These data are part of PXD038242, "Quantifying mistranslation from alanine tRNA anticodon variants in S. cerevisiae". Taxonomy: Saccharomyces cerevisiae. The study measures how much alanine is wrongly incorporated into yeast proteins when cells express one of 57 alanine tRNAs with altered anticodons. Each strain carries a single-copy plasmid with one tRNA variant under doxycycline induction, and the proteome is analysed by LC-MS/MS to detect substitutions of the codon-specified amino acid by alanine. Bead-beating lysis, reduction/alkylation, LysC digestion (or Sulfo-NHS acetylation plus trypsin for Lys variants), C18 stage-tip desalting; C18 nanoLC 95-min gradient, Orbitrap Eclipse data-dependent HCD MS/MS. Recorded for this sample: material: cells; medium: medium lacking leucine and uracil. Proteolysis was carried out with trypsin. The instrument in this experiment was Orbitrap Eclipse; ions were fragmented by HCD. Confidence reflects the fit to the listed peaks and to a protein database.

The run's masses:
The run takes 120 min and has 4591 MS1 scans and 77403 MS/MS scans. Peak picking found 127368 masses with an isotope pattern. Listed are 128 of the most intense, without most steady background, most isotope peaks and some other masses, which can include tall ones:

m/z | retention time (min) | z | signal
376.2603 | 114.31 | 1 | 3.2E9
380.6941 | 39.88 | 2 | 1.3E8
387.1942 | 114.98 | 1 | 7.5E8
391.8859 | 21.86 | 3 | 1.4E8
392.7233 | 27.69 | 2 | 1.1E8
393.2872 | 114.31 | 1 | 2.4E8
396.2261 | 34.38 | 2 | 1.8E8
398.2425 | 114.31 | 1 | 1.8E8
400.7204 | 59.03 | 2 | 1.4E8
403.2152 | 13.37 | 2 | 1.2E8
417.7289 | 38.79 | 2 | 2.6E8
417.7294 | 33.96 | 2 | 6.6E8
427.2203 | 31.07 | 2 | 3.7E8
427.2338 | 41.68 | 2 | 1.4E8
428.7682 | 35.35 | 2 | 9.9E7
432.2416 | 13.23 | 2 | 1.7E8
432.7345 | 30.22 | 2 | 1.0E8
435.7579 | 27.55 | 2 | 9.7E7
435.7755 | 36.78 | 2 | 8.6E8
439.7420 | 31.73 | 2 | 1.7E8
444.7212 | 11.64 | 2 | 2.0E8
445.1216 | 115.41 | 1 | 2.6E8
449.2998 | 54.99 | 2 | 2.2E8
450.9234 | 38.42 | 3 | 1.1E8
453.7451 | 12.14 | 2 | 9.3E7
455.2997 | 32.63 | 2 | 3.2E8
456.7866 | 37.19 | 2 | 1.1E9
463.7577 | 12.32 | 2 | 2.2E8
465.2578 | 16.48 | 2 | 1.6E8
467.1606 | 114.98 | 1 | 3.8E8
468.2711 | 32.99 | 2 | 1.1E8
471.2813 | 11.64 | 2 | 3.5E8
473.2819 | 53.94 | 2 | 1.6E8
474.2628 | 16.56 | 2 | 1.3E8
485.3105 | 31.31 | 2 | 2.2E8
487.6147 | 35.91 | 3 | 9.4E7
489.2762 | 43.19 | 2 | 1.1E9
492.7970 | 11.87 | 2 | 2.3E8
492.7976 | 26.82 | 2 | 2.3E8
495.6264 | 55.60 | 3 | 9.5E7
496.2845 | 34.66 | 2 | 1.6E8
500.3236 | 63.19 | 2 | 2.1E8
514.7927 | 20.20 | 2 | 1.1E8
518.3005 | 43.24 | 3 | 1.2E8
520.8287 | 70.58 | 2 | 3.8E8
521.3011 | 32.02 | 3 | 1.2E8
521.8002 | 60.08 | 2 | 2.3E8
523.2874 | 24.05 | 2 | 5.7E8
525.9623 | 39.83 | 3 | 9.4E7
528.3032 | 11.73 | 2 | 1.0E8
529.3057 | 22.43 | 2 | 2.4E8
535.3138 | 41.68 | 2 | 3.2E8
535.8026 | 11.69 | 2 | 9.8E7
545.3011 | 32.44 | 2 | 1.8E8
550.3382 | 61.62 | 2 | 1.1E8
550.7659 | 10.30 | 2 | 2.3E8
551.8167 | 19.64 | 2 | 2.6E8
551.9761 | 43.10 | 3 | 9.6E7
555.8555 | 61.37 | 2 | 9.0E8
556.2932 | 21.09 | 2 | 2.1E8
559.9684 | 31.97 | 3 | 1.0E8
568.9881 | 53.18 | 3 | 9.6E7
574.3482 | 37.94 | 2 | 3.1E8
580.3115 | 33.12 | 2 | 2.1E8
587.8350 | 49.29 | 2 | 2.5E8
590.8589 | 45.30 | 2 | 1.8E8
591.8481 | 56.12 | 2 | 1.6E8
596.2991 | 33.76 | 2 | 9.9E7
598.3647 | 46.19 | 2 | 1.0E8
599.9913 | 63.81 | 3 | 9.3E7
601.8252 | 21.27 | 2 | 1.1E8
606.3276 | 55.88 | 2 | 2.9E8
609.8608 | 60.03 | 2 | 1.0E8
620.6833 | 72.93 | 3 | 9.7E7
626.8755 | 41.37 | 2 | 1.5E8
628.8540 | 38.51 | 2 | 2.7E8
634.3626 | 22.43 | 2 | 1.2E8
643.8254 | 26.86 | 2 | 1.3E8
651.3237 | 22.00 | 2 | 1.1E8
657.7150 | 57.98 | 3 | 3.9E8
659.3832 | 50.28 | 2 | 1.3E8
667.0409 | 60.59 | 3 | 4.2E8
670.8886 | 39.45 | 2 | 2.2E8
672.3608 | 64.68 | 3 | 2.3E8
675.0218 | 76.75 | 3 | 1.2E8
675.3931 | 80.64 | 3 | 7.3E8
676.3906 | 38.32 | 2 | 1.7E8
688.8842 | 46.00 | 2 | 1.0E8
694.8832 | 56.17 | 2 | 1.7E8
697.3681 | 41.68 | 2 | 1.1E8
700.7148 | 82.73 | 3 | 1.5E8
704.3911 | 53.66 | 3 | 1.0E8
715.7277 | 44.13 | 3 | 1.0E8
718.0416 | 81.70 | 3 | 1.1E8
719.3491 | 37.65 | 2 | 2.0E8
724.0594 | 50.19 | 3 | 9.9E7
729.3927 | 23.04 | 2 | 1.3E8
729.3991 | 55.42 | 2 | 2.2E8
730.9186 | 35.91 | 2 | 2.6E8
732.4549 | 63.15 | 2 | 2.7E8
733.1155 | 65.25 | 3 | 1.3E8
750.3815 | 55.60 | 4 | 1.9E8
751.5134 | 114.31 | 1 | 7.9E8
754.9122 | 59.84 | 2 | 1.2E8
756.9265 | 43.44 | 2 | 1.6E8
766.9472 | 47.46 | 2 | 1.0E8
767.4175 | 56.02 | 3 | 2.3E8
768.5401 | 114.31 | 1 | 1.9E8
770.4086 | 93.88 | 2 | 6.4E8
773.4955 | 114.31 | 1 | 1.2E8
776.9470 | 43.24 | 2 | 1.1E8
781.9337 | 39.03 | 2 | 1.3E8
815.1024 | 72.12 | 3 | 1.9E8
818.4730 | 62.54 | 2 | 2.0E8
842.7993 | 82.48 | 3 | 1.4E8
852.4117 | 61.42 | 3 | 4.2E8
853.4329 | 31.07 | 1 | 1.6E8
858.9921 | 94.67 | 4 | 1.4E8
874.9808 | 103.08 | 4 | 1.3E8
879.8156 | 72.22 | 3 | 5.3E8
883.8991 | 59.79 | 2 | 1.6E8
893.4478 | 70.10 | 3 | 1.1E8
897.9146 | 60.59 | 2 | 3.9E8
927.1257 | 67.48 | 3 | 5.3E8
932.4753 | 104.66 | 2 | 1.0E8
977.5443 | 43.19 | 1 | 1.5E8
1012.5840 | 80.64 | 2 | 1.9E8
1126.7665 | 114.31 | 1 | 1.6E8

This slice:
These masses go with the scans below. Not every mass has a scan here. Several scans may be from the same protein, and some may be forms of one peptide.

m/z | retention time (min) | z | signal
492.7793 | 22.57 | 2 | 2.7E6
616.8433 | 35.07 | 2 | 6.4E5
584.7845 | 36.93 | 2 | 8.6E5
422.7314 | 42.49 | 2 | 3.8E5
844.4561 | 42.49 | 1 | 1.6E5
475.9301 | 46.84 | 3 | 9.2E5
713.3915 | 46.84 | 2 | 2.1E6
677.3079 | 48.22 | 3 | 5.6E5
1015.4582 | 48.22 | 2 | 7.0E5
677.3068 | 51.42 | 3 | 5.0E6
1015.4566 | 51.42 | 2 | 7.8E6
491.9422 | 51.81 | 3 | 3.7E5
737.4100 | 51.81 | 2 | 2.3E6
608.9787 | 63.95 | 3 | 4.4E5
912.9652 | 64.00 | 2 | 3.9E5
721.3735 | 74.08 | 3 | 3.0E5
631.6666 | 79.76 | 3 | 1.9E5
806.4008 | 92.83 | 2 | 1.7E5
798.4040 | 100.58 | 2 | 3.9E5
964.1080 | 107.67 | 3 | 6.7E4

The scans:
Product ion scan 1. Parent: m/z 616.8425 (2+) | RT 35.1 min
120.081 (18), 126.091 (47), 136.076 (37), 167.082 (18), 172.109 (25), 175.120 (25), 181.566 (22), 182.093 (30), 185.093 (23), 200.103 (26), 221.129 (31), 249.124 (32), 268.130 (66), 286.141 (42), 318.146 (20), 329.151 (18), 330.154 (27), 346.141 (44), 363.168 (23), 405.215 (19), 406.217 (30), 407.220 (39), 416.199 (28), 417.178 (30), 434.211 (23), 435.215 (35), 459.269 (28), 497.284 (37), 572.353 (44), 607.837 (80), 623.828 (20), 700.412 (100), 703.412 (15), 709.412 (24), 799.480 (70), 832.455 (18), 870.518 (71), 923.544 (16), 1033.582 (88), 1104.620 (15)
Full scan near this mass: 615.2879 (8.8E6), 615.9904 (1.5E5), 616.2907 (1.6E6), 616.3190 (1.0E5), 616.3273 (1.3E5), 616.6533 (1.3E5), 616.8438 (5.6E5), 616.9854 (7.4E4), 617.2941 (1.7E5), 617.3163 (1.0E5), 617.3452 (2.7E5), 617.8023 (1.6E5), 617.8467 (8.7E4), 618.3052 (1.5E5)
Labelled peaks:
y(5): 700.412
y(8): 1033.582
parent-H2O++: 607.837
y(7): 870.518
y(6): 799.480
imm(K(ac)-NH3): 126.091
y(4): 572.353
b(3)-NH3: 346.141
imm(Y): 136.076
b(4)-NH3: 417.178
b(2)-H2O: 182.093
y(3): 459.269
b(2): 200.103
a(2): 172.109
y(1): 175.120
b(3): 363.168
internal-AYAV: 405.215
y(9): 1104.620
Possible identities:
#1 QAYAVQLK[Acetyl]NR (secure)

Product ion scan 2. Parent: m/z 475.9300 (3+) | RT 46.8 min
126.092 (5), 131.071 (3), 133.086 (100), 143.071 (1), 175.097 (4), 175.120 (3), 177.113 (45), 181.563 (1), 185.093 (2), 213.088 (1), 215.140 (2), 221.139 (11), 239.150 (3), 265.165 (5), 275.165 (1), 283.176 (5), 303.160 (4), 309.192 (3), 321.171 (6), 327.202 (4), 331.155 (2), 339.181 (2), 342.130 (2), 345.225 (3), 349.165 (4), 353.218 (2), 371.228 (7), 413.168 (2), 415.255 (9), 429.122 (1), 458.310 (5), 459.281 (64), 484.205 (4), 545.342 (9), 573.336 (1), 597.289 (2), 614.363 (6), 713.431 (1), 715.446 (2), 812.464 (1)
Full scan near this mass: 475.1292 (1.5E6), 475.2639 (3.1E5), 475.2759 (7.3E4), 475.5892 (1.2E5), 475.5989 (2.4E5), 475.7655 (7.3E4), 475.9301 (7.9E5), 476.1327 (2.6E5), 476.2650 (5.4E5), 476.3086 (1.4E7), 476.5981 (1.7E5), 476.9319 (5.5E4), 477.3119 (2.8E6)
Labelled peaks:
y(4): 545.342
imm(K(ac)-NH3): 126.092
y(3): 458.310
b(5): 484.205
y(1): 175.120
y(2): 345.225
b(4): 413.168
y(5): 715.446
b(3): 342.130
a(2): 185.093
b(6): 597.289
y(6)-NH3: 812.464
b(2): 213.088
Possible identities:
#1 DPEAALNK[Acetyl]SLK[Acetyl]R (uncertain)

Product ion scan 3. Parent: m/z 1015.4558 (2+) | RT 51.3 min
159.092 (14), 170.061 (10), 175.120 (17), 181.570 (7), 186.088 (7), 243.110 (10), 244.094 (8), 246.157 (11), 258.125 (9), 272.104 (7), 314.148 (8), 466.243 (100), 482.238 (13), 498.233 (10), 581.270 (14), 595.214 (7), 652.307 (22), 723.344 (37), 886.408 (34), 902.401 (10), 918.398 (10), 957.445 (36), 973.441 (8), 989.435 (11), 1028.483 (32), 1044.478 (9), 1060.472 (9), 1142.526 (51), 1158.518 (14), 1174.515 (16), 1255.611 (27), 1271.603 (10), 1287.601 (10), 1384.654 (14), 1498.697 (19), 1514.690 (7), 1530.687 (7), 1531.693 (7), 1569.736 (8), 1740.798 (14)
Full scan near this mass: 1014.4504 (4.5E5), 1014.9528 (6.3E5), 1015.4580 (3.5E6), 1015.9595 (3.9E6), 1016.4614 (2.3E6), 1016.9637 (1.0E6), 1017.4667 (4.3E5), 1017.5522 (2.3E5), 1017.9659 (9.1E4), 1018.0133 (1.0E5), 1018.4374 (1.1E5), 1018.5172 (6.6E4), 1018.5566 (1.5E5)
Labelled peaks:
y(1): 175.120
y(11): 1158.518
imm(W): 159.092
y(4): 482.238
y(8): 902.401
y(12): 1271.603
y(10): 1044.478
b(2): 258.125
y(9): 973.441
y(14): 1514.690
Possible identities:
#1 WAGNSNELNAAYAADGYSR (secure)

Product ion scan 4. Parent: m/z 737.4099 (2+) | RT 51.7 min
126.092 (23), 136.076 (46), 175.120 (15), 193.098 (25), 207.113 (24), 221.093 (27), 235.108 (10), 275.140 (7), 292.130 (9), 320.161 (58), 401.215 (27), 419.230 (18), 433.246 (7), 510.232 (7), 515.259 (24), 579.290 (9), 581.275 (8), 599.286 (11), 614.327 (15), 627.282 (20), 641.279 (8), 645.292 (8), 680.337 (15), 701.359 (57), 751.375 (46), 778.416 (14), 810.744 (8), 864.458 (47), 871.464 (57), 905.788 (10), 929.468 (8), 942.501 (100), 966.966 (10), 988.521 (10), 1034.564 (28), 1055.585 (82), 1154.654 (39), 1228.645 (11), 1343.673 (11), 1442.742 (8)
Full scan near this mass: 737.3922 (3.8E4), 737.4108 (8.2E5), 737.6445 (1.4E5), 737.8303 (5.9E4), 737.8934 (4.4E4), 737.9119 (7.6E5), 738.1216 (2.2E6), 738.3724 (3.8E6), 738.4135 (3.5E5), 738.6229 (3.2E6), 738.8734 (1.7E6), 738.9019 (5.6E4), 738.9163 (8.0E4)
Labelled peaks:
y(8): 942.501
y(9): 1055.585
b(3): 320.161
y(6): 701.359
y(7): 871.464
imm(Y): 136.076
y(10): 1154.654
b(2): 221.093
y(3): 401.215
a(2): 193.098
y(4): 515.259
imm(K(ac)-NH3): 126.092
b(4): 419.230
y(1): 175.120
y(5): 614.327
Possible identities:
#1 GYVVLAK[Acetyl]SVNPER (secure)

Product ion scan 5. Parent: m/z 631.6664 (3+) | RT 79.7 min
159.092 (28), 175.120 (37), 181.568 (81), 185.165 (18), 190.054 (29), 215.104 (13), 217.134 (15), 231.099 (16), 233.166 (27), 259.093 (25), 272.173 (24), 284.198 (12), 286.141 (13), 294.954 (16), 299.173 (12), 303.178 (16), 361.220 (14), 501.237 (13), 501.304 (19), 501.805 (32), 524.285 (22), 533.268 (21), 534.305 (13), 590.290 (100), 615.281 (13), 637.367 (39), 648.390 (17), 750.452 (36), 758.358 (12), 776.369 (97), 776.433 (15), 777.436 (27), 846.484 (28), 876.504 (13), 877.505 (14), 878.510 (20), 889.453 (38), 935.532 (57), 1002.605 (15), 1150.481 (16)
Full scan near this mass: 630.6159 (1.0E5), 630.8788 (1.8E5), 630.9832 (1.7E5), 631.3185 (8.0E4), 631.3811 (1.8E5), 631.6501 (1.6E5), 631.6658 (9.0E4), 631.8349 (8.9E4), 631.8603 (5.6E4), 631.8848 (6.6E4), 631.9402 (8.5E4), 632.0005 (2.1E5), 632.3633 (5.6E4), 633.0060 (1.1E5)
Labelled peaks:
y(5): 590.290
y(6): 776.369
y(7): 889.453
y(1): 175.120
imm(W): 159.092
b(2): 259.093
y(4): 533.268
y(2): 303.178
a(2): 231.099
b(4)-H2O: 501.237
y(6)-H2O: 758.358
Possible identities:
#1 EEIFITTK[Acetyl]LWGTEQR (secure)

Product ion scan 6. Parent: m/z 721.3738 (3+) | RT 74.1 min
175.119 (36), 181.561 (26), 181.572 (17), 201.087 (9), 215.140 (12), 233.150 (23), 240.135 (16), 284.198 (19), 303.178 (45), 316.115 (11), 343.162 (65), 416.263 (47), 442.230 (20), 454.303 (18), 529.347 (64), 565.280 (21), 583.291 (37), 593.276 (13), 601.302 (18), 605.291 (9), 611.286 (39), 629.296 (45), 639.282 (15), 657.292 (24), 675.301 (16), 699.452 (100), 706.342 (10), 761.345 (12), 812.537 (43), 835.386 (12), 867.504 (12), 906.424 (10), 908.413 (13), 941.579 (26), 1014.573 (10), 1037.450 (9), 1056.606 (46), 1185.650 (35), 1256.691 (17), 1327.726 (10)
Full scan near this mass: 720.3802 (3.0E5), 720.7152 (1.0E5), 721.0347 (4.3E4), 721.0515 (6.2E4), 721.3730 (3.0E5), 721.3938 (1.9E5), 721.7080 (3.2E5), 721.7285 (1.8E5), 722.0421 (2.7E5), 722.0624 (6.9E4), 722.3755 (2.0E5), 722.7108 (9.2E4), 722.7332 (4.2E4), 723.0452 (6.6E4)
Labelled peaks: none
Possible identities: none found

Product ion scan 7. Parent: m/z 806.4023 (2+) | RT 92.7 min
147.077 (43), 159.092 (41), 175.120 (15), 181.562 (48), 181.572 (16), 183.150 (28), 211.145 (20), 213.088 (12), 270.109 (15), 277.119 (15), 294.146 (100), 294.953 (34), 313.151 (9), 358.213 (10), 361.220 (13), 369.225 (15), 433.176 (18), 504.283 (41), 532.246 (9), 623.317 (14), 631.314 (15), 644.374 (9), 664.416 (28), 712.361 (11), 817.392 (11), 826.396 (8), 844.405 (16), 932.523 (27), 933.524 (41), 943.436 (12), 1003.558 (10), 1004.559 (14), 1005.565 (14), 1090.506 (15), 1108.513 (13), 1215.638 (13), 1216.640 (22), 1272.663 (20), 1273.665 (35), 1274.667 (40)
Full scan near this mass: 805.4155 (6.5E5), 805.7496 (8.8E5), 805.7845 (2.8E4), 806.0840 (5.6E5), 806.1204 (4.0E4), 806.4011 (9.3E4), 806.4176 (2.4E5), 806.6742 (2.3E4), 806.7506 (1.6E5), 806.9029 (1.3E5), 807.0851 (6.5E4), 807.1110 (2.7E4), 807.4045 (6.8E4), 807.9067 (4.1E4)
Labelled peaks:
y(2): 294.146
y(1): 147.077
imm(W): 159.092
y(4): 504.283
internal-DM[Oxidation]K[Acetyl]: 433.176
b(5): 631.314
y(2)-NH3: 277.119
b(9)-H2O: 1090.506
b(9): 1108.513
b(8)-H2O: 943.436
b(6): 817.392
internal-FPI: 358.213
internal-VDM[Oxidation]K[Acetyl]: 532.246
Possible identities:
#1 VVDM[Oxidation]K[Acetyl]WGSFPIFQ (probable)

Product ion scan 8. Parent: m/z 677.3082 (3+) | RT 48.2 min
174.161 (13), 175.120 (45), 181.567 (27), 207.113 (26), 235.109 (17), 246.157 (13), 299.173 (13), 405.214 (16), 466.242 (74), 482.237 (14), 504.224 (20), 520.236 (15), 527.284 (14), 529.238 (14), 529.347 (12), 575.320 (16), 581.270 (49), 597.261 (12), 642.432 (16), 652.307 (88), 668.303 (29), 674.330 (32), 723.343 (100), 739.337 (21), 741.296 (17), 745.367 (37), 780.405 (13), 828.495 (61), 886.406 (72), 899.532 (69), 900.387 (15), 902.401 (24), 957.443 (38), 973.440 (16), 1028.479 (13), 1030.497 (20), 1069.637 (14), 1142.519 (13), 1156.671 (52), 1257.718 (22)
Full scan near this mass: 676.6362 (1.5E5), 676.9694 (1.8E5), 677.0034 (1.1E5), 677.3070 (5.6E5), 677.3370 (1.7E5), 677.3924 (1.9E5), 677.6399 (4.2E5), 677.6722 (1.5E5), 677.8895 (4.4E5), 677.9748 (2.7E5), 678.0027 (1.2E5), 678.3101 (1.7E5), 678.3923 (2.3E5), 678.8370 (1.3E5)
Same neutral mass as scan 3, in a different charge state, but 3 min earlier. Shared peaks include that scan's y(1), y(4), y(8) and y(9).
Labelled peaks:
y(1): 175.120
y(6): 668.303
y(8): 902.401
y(7): 739.337
b(7)-H2O: 741.296
y(9): 973.440
y(4): 482.237
y(5): 597.261
Possible identities:
#1 WAGNSNELNAAYAADGYSR (probable)

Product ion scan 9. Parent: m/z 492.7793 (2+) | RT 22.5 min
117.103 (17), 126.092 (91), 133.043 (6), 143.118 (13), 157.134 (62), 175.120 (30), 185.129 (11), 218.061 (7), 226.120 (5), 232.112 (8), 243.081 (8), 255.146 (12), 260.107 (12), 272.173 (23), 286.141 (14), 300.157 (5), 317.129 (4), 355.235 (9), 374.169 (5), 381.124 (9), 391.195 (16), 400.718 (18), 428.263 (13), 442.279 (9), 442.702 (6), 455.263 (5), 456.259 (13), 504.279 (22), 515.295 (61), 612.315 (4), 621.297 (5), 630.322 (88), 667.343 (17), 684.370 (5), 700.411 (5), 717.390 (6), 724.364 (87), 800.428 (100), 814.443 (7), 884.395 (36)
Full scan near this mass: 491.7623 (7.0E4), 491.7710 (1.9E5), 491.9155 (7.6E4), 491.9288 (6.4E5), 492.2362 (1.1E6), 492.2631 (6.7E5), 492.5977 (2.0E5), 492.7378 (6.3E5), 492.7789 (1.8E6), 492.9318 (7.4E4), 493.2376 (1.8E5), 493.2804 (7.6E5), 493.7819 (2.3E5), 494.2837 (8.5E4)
Labelled peaks:
y(7): 800.428
imm(K(ac)-NH3): 126.092
y(6): 630.322
a(2): 157.134
y(5): 515.295
y(1): 175.120
y(2): 272.173
y(7)++: 400.718
internal-K[Acetyl]D: 286.141
imm(K(ac)): 143.118
y(4): 428.263
y(2)-NH3: 255.146
b(2): 185.129
b(3): 355.235
y(6)-H2O: 612.315
Possible identities:
#1 AIK[Acetyl]DSGVPR (secure)
Looks chimeric with: VC[Carbamidomethyl]GYITDR, 2+, precursor 492.24. Ions: b(2) 260.107, b(3) 317.129, y(3) 391.195, y(4) 504.279, y(5) 667.343, y(6) 724.364, y(7) 884.395

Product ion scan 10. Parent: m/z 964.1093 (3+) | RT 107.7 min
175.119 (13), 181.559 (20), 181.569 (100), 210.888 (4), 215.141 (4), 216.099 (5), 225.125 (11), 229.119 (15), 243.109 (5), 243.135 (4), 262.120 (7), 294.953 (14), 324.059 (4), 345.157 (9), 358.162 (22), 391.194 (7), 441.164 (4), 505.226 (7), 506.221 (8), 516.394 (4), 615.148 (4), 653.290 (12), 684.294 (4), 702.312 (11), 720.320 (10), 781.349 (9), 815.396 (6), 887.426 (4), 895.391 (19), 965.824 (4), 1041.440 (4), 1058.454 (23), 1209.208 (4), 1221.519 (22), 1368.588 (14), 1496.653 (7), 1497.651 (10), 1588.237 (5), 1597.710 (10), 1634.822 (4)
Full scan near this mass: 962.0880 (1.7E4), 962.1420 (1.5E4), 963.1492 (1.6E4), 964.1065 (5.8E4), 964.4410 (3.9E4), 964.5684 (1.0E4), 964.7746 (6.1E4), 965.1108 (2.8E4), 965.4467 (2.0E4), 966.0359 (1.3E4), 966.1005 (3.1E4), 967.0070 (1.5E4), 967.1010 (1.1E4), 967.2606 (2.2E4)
Labelled peaks:
y(8): 1058.454
b(3): 358.162
y(9): 1221.519
y(7): 895.391
internal-LD: 229.119
y(10): 1368.588
y(1): 175.119
y(5): 653.290
b(6)-H2O: 702.312
b(2)-H2O: 225.125
b(6): 720.320
y(11) isotope: 1497.651
y(6): 781.349
y(4): 506.221
y(3): 391.194
y(11): 1496.653
b(4): 505.226
internal-FN: 262.120
b(7)-H2O: 815.396
internal-NT: 216.099
internal-QN: 243.109
b(2): 243.135
a(2): 215.141
Possible identities:
#1 [Acetyl]-SLDFNTLAQNFTQFYYNQFDTDR (secure)

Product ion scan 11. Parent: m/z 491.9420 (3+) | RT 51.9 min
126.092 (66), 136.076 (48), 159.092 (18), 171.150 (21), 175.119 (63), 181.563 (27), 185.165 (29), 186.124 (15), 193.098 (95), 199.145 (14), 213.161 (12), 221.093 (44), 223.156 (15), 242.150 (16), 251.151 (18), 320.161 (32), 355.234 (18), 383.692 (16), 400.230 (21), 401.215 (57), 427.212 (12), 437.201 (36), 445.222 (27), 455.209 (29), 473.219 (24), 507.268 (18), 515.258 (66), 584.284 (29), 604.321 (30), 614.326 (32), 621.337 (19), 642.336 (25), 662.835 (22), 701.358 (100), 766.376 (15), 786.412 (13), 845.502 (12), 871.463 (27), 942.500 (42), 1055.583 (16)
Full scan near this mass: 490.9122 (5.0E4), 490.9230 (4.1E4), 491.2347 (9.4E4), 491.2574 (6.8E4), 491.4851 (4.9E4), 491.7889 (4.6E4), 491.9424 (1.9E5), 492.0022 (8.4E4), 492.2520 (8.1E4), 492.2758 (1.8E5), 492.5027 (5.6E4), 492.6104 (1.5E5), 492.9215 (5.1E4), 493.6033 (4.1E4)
Same neutral mass as scan 4, at another charge and at about the same time. Recurring here: that scan's y(1), y(3), y(4), y(5), y(6), y(7), y(8) and y(9).
Labelled peaks:
y(6): 701.358
a(2): 193.098
imm(K(ac)-NH3): 126.092
y(4): 515.258
y(1): 175.119
y(3): 401.215
imm(Y): 136.076
b(2): 221.093
y(8): 942.500
y(5): 614.326
b(3): 320.161
internal-VL-CO: 185.165
y(7): 871.463
internal-VV-CO: 171.150
internal-LAK[Acetyl]: 355.234
internal-AK[Acetyl]: 242.150
y(9): 1055.583
internal-VV: 199.145
internal-VL: 213.161
Possible identities:
#1 GYVVLAK[Acetyl]SVNPER (secure)

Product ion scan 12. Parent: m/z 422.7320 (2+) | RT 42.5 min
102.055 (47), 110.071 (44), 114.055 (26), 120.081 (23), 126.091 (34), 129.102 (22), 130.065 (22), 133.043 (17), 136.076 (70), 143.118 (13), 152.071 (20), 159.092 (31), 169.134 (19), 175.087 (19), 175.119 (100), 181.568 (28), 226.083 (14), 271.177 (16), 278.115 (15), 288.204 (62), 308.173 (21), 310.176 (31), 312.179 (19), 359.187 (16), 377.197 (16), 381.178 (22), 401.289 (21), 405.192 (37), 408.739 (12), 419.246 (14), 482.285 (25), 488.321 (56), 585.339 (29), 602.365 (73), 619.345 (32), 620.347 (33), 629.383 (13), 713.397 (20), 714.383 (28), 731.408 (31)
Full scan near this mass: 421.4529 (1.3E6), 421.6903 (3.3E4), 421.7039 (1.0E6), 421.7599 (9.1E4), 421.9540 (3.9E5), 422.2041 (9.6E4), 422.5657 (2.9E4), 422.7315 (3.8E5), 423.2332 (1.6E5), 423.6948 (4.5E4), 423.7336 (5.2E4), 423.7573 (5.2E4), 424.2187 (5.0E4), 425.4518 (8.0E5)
Labelled peaks:
y(1): 175.119
y(5): 602.365
y(2): 288.204
y(4): 488.321
imm(E): 102.055
y(6): 731.408
y(5)-NH3: 585.339
y(6)-NH3: 714.383
b(1): 114.055
y(3): 401.289
y(6)-H2O: 713.397
y(2)-NH3: 271.177
Possible identities:
#1 [Acetyl]-AENSLLR (secure)

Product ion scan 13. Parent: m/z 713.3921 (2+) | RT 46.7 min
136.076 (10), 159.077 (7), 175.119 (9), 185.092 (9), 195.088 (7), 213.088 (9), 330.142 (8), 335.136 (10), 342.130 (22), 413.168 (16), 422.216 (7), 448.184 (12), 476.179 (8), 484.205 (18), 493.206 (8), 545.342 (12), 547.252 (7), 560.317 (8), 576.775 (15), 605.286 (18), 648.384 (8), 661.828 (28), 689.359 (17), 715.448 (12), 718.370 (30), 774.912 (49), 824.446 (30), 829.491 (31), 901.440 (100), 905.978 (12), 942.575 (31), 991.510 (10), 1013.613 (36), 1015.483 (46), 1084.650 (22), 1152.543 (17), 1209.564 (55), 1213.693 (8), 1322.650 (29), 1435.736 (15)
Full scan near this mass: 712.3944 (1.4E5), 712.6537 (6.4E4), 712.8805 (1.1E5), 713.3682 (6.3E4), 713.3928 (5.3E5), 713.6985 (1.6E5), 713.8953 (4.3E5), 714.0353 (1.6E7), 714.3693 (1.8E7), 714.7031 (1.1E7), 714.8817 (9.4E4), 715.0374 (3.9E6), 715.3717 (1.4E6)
Labelled peaks:
y(8): 1013.613
y(7): 942.575
y(6): 829.491
b(3): 342.130
y(9): 1084.650
b(5): 484.205
b(4): 413.168
y(4): 545.342
y(5): 715.448
a(2): 185.092
y(1): 175.119
b(2): 213.088
y(10): 1213.693
Possible identities:
#1 DPEAALNK[Acetyl]SLK[Acetyl]R (probable)

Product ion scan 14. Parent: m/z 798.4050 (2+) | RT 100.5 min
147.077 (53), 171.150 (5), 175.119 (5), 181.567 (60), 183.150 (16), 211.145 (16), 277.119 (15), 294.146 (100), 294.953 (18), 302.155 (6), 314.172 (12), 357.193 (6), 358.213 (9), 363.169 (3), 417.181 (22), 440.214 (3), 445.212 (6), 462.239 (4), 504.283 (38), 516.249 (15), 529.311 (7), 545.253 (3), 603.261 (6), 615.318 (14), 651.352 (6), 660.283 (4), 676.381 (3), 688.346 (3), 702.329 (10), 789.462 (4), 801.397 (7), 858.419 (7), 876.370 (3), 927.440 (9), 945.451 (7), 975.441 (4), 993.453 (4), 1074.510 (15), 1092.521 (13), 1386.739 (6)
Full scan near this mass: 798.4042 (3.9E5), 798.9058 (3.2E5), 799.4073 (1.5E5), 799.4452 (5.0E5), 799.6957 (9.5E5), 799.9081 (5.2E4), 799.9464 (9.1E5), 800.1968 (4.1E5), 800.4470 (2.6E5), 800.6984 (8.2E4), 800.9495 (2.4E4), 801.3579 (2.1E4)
Relative to scan 7, this peptide measures about 15.99 Da lighter. The peaks in common include that scan's y(1), y(2) and y(4). Shifted by that mass: scan 7's b(5) to 615.318, b(6) to 801.397, b(9) to 1092.521.
Labelled peaks:
y(2): 294.146
y(1): 147.077
y(4): 504.283
internal-DMK[Acetyl]: 417.181
internal-PI: 211.145
internal-PI-CO: 183.150
internal-VDMK[Acetyl]: 516.249
b(9)-H2O: 1074.510
y(2)-NH3: 277.119
b(5): 615.318
b(9): 1092.521
b(3): 314.172
internal-FPI: 358.213
b(8)-H2O: 927.440
b(6): 801.397
b(7): 858.419
b(8): 945.451
internal-MK[Acetyl]: 302.155
b(4): 445.212
y(5): 651.352
internal-DMK[Acetyl]W: 603.261
internal-K[Acetyl]W: 357.193
a(2): 171.150
internal-MK[Acetyl]WG: 545.253
Possible identities:
#1 VVDMK[Acetyl]WGSFPIFQ (secure)

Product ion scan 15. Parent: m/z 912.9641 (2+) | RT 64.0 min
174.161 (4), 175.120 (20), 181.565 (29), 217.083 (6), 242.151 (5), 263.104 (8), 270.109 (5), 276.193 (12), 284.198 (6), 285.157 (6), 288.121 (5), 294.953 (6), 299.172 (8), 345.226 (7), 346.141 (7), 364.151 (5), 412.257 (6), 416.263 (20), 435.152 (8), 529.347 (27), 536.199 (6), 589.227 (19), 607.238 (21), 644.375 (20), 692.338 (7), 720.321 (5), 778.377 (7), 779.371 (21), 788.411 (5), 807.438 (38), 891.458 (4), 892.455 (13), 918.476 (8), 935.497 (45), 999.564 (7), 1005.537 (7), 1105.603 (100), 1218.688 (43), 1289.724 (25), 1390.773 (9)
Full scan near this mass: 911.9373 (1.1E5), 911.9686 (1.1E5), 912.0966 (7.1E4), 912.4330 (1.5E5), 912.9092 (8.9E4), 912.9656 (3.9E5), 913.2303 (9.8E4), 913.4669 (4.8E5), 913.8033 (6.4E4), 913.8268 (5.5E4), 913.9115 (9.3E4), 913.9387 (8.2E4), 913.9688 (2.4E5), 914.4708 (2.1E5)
Labelled peaks:
y(8): 1105.603
y(7): 935.497
y(9): 1218.688
y(6): 807.438
y(4): 529.347
y(10): 1289.724
b(6): 607.238
y(3): 416.263
y(1): 175.120
y(5): 644.375
b(6)-H2O: 589.227
y(11): 1390.773
y(7)-NH3: 918.476
internal-K[Acetyl]Q: 299.172
internal-DF: 263.104
b(4): 435.152
internal-FDT-H2O: 346.141
y(2): 345.226
b(5): 536.199
internal-DT: 217.083
internal-IK[Acetyl]Q: 412.257
internal-IK[Acetyl]: 284.198
internal-DTA-H2O: 270.109
b(7): 720.321
internal-AK[Acetyl]: 242.151
internal-DTA: 288.121
internal-FDT: 364.151
Possible identities:
#1 GDFDTAIK[Acetyl]QYDIAK[Acetyl]R (probable)

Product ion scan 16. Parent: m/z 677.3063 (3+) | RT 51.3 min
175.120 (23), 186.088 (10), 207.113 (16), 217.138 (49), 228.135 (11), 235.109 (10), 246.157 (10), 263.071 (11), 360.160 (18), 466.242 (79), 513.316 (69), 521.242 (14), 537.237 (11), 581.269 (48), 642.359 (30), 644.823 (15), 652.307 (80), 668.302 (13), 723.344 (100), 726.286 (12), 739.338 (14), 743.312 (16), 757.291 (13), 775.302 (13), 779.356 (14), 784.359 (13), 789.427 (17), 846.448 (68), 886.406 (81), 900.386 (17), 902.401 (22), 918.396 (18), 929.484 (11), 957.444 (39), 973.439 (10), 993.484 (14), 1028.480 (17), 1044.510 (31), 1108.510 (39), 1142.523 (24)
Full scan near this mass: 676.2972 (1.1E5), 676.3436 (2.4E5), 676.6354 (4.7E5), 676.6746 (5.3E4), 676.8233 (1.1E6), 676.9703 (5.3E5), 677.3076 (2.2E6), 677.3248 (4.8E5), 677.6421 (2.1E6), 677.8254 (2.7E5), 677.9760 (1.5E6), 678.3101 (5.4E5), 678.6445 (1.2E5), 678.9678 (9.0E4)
The same neutral mass as scan 3, in a different charge state and at about the same time. Shared peaks include scan 3's y(1), y(8) and y(9).
Labelled peaks:
y(1): 175.120
y(8): 902.401
y(7): 739.338
y(6): 668.302
y(9): 973.439
Possible identities:
#1 WAGNSNELNAAYAADGYSR (probable)

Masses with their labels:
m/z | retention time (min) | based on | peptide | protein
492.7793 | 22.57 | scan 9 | AIK[Acetyl]DSGVPR | YPR1 (or a close relative)
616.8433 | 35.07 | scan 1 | QAYAVQLK[Acetyl]NR | TOM71
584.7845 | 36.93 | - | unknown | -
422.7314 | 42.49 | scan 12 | [Acetyl]-AENSLLR | TOM71
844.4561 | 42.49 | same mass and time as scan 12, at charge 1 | [Acetyl]-AENSLLR | TOM71
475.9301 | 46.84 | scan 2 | DPEAALNK[Acetyl]SLK[Acetyl]R (only a guess) | YPR1, if the peptide is right
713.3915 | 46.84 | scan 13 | DPEAALNK[Acetyl]SLK[Acetyl]R | YPR1
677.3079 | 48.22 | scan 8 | WAGNSNELNAAYAADGYSR | THI3
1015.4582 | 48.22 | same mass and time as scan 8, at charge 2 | WAGNSNELNAAYAADGYSR | THI3
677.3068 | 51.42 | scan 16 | WAGNSNELNAAYAADGYSR | THI3
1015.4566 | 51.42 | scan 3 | WAGNSNELNAAYAADGYSR | THI3
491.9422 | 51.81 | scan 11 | GYVVLAK[Acetyl]SVNPER | YPR1
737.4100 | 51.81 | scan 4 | GYVVLAK[Acetyl]SVNPER | YPR1
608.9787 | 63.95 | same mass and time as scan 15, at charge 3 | GDFDTAIK[Acetyl]QYDIAK[Acetyl]R | TOM71
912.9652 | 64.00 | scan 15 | GDFDTAIK[Acetyl]QYDIAK[Acetyl]R | TOM71
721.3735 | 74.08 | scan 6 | unknown | -
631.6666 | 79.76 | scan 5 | EEIFITTK[Acetyl]LWGTEQR | YPR1
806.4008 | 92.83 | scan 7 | VVDM[Oxidation]K[Acetyl]WGSFPIFQ | YPR1
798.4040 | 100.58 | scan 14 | VVDMK[Acetyl]WGSFPIFQ | YPR1
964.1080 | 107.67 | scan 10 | [Acetyl]-SLDFNTLAQNFTQFYYNQFDTDR | NTF2

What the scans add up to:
- Scans 1, 12 and 15: 3 peptides of Protein TOM71 (TOM71, P38825). These scans cover residues 2-8, 124-133 and 494-508 of its 639 residues.
- Scans 4, 5, 7, 9, 11, 13 and 14: 5 peptides of Aldehyde reductase YPR1 (YPR1, Q12458). These scans cover residues 65-100, 258-270 and 300-312 of its 312 residues. 1 of the peptides could also come from a close relative. Scan 2 may belong here too.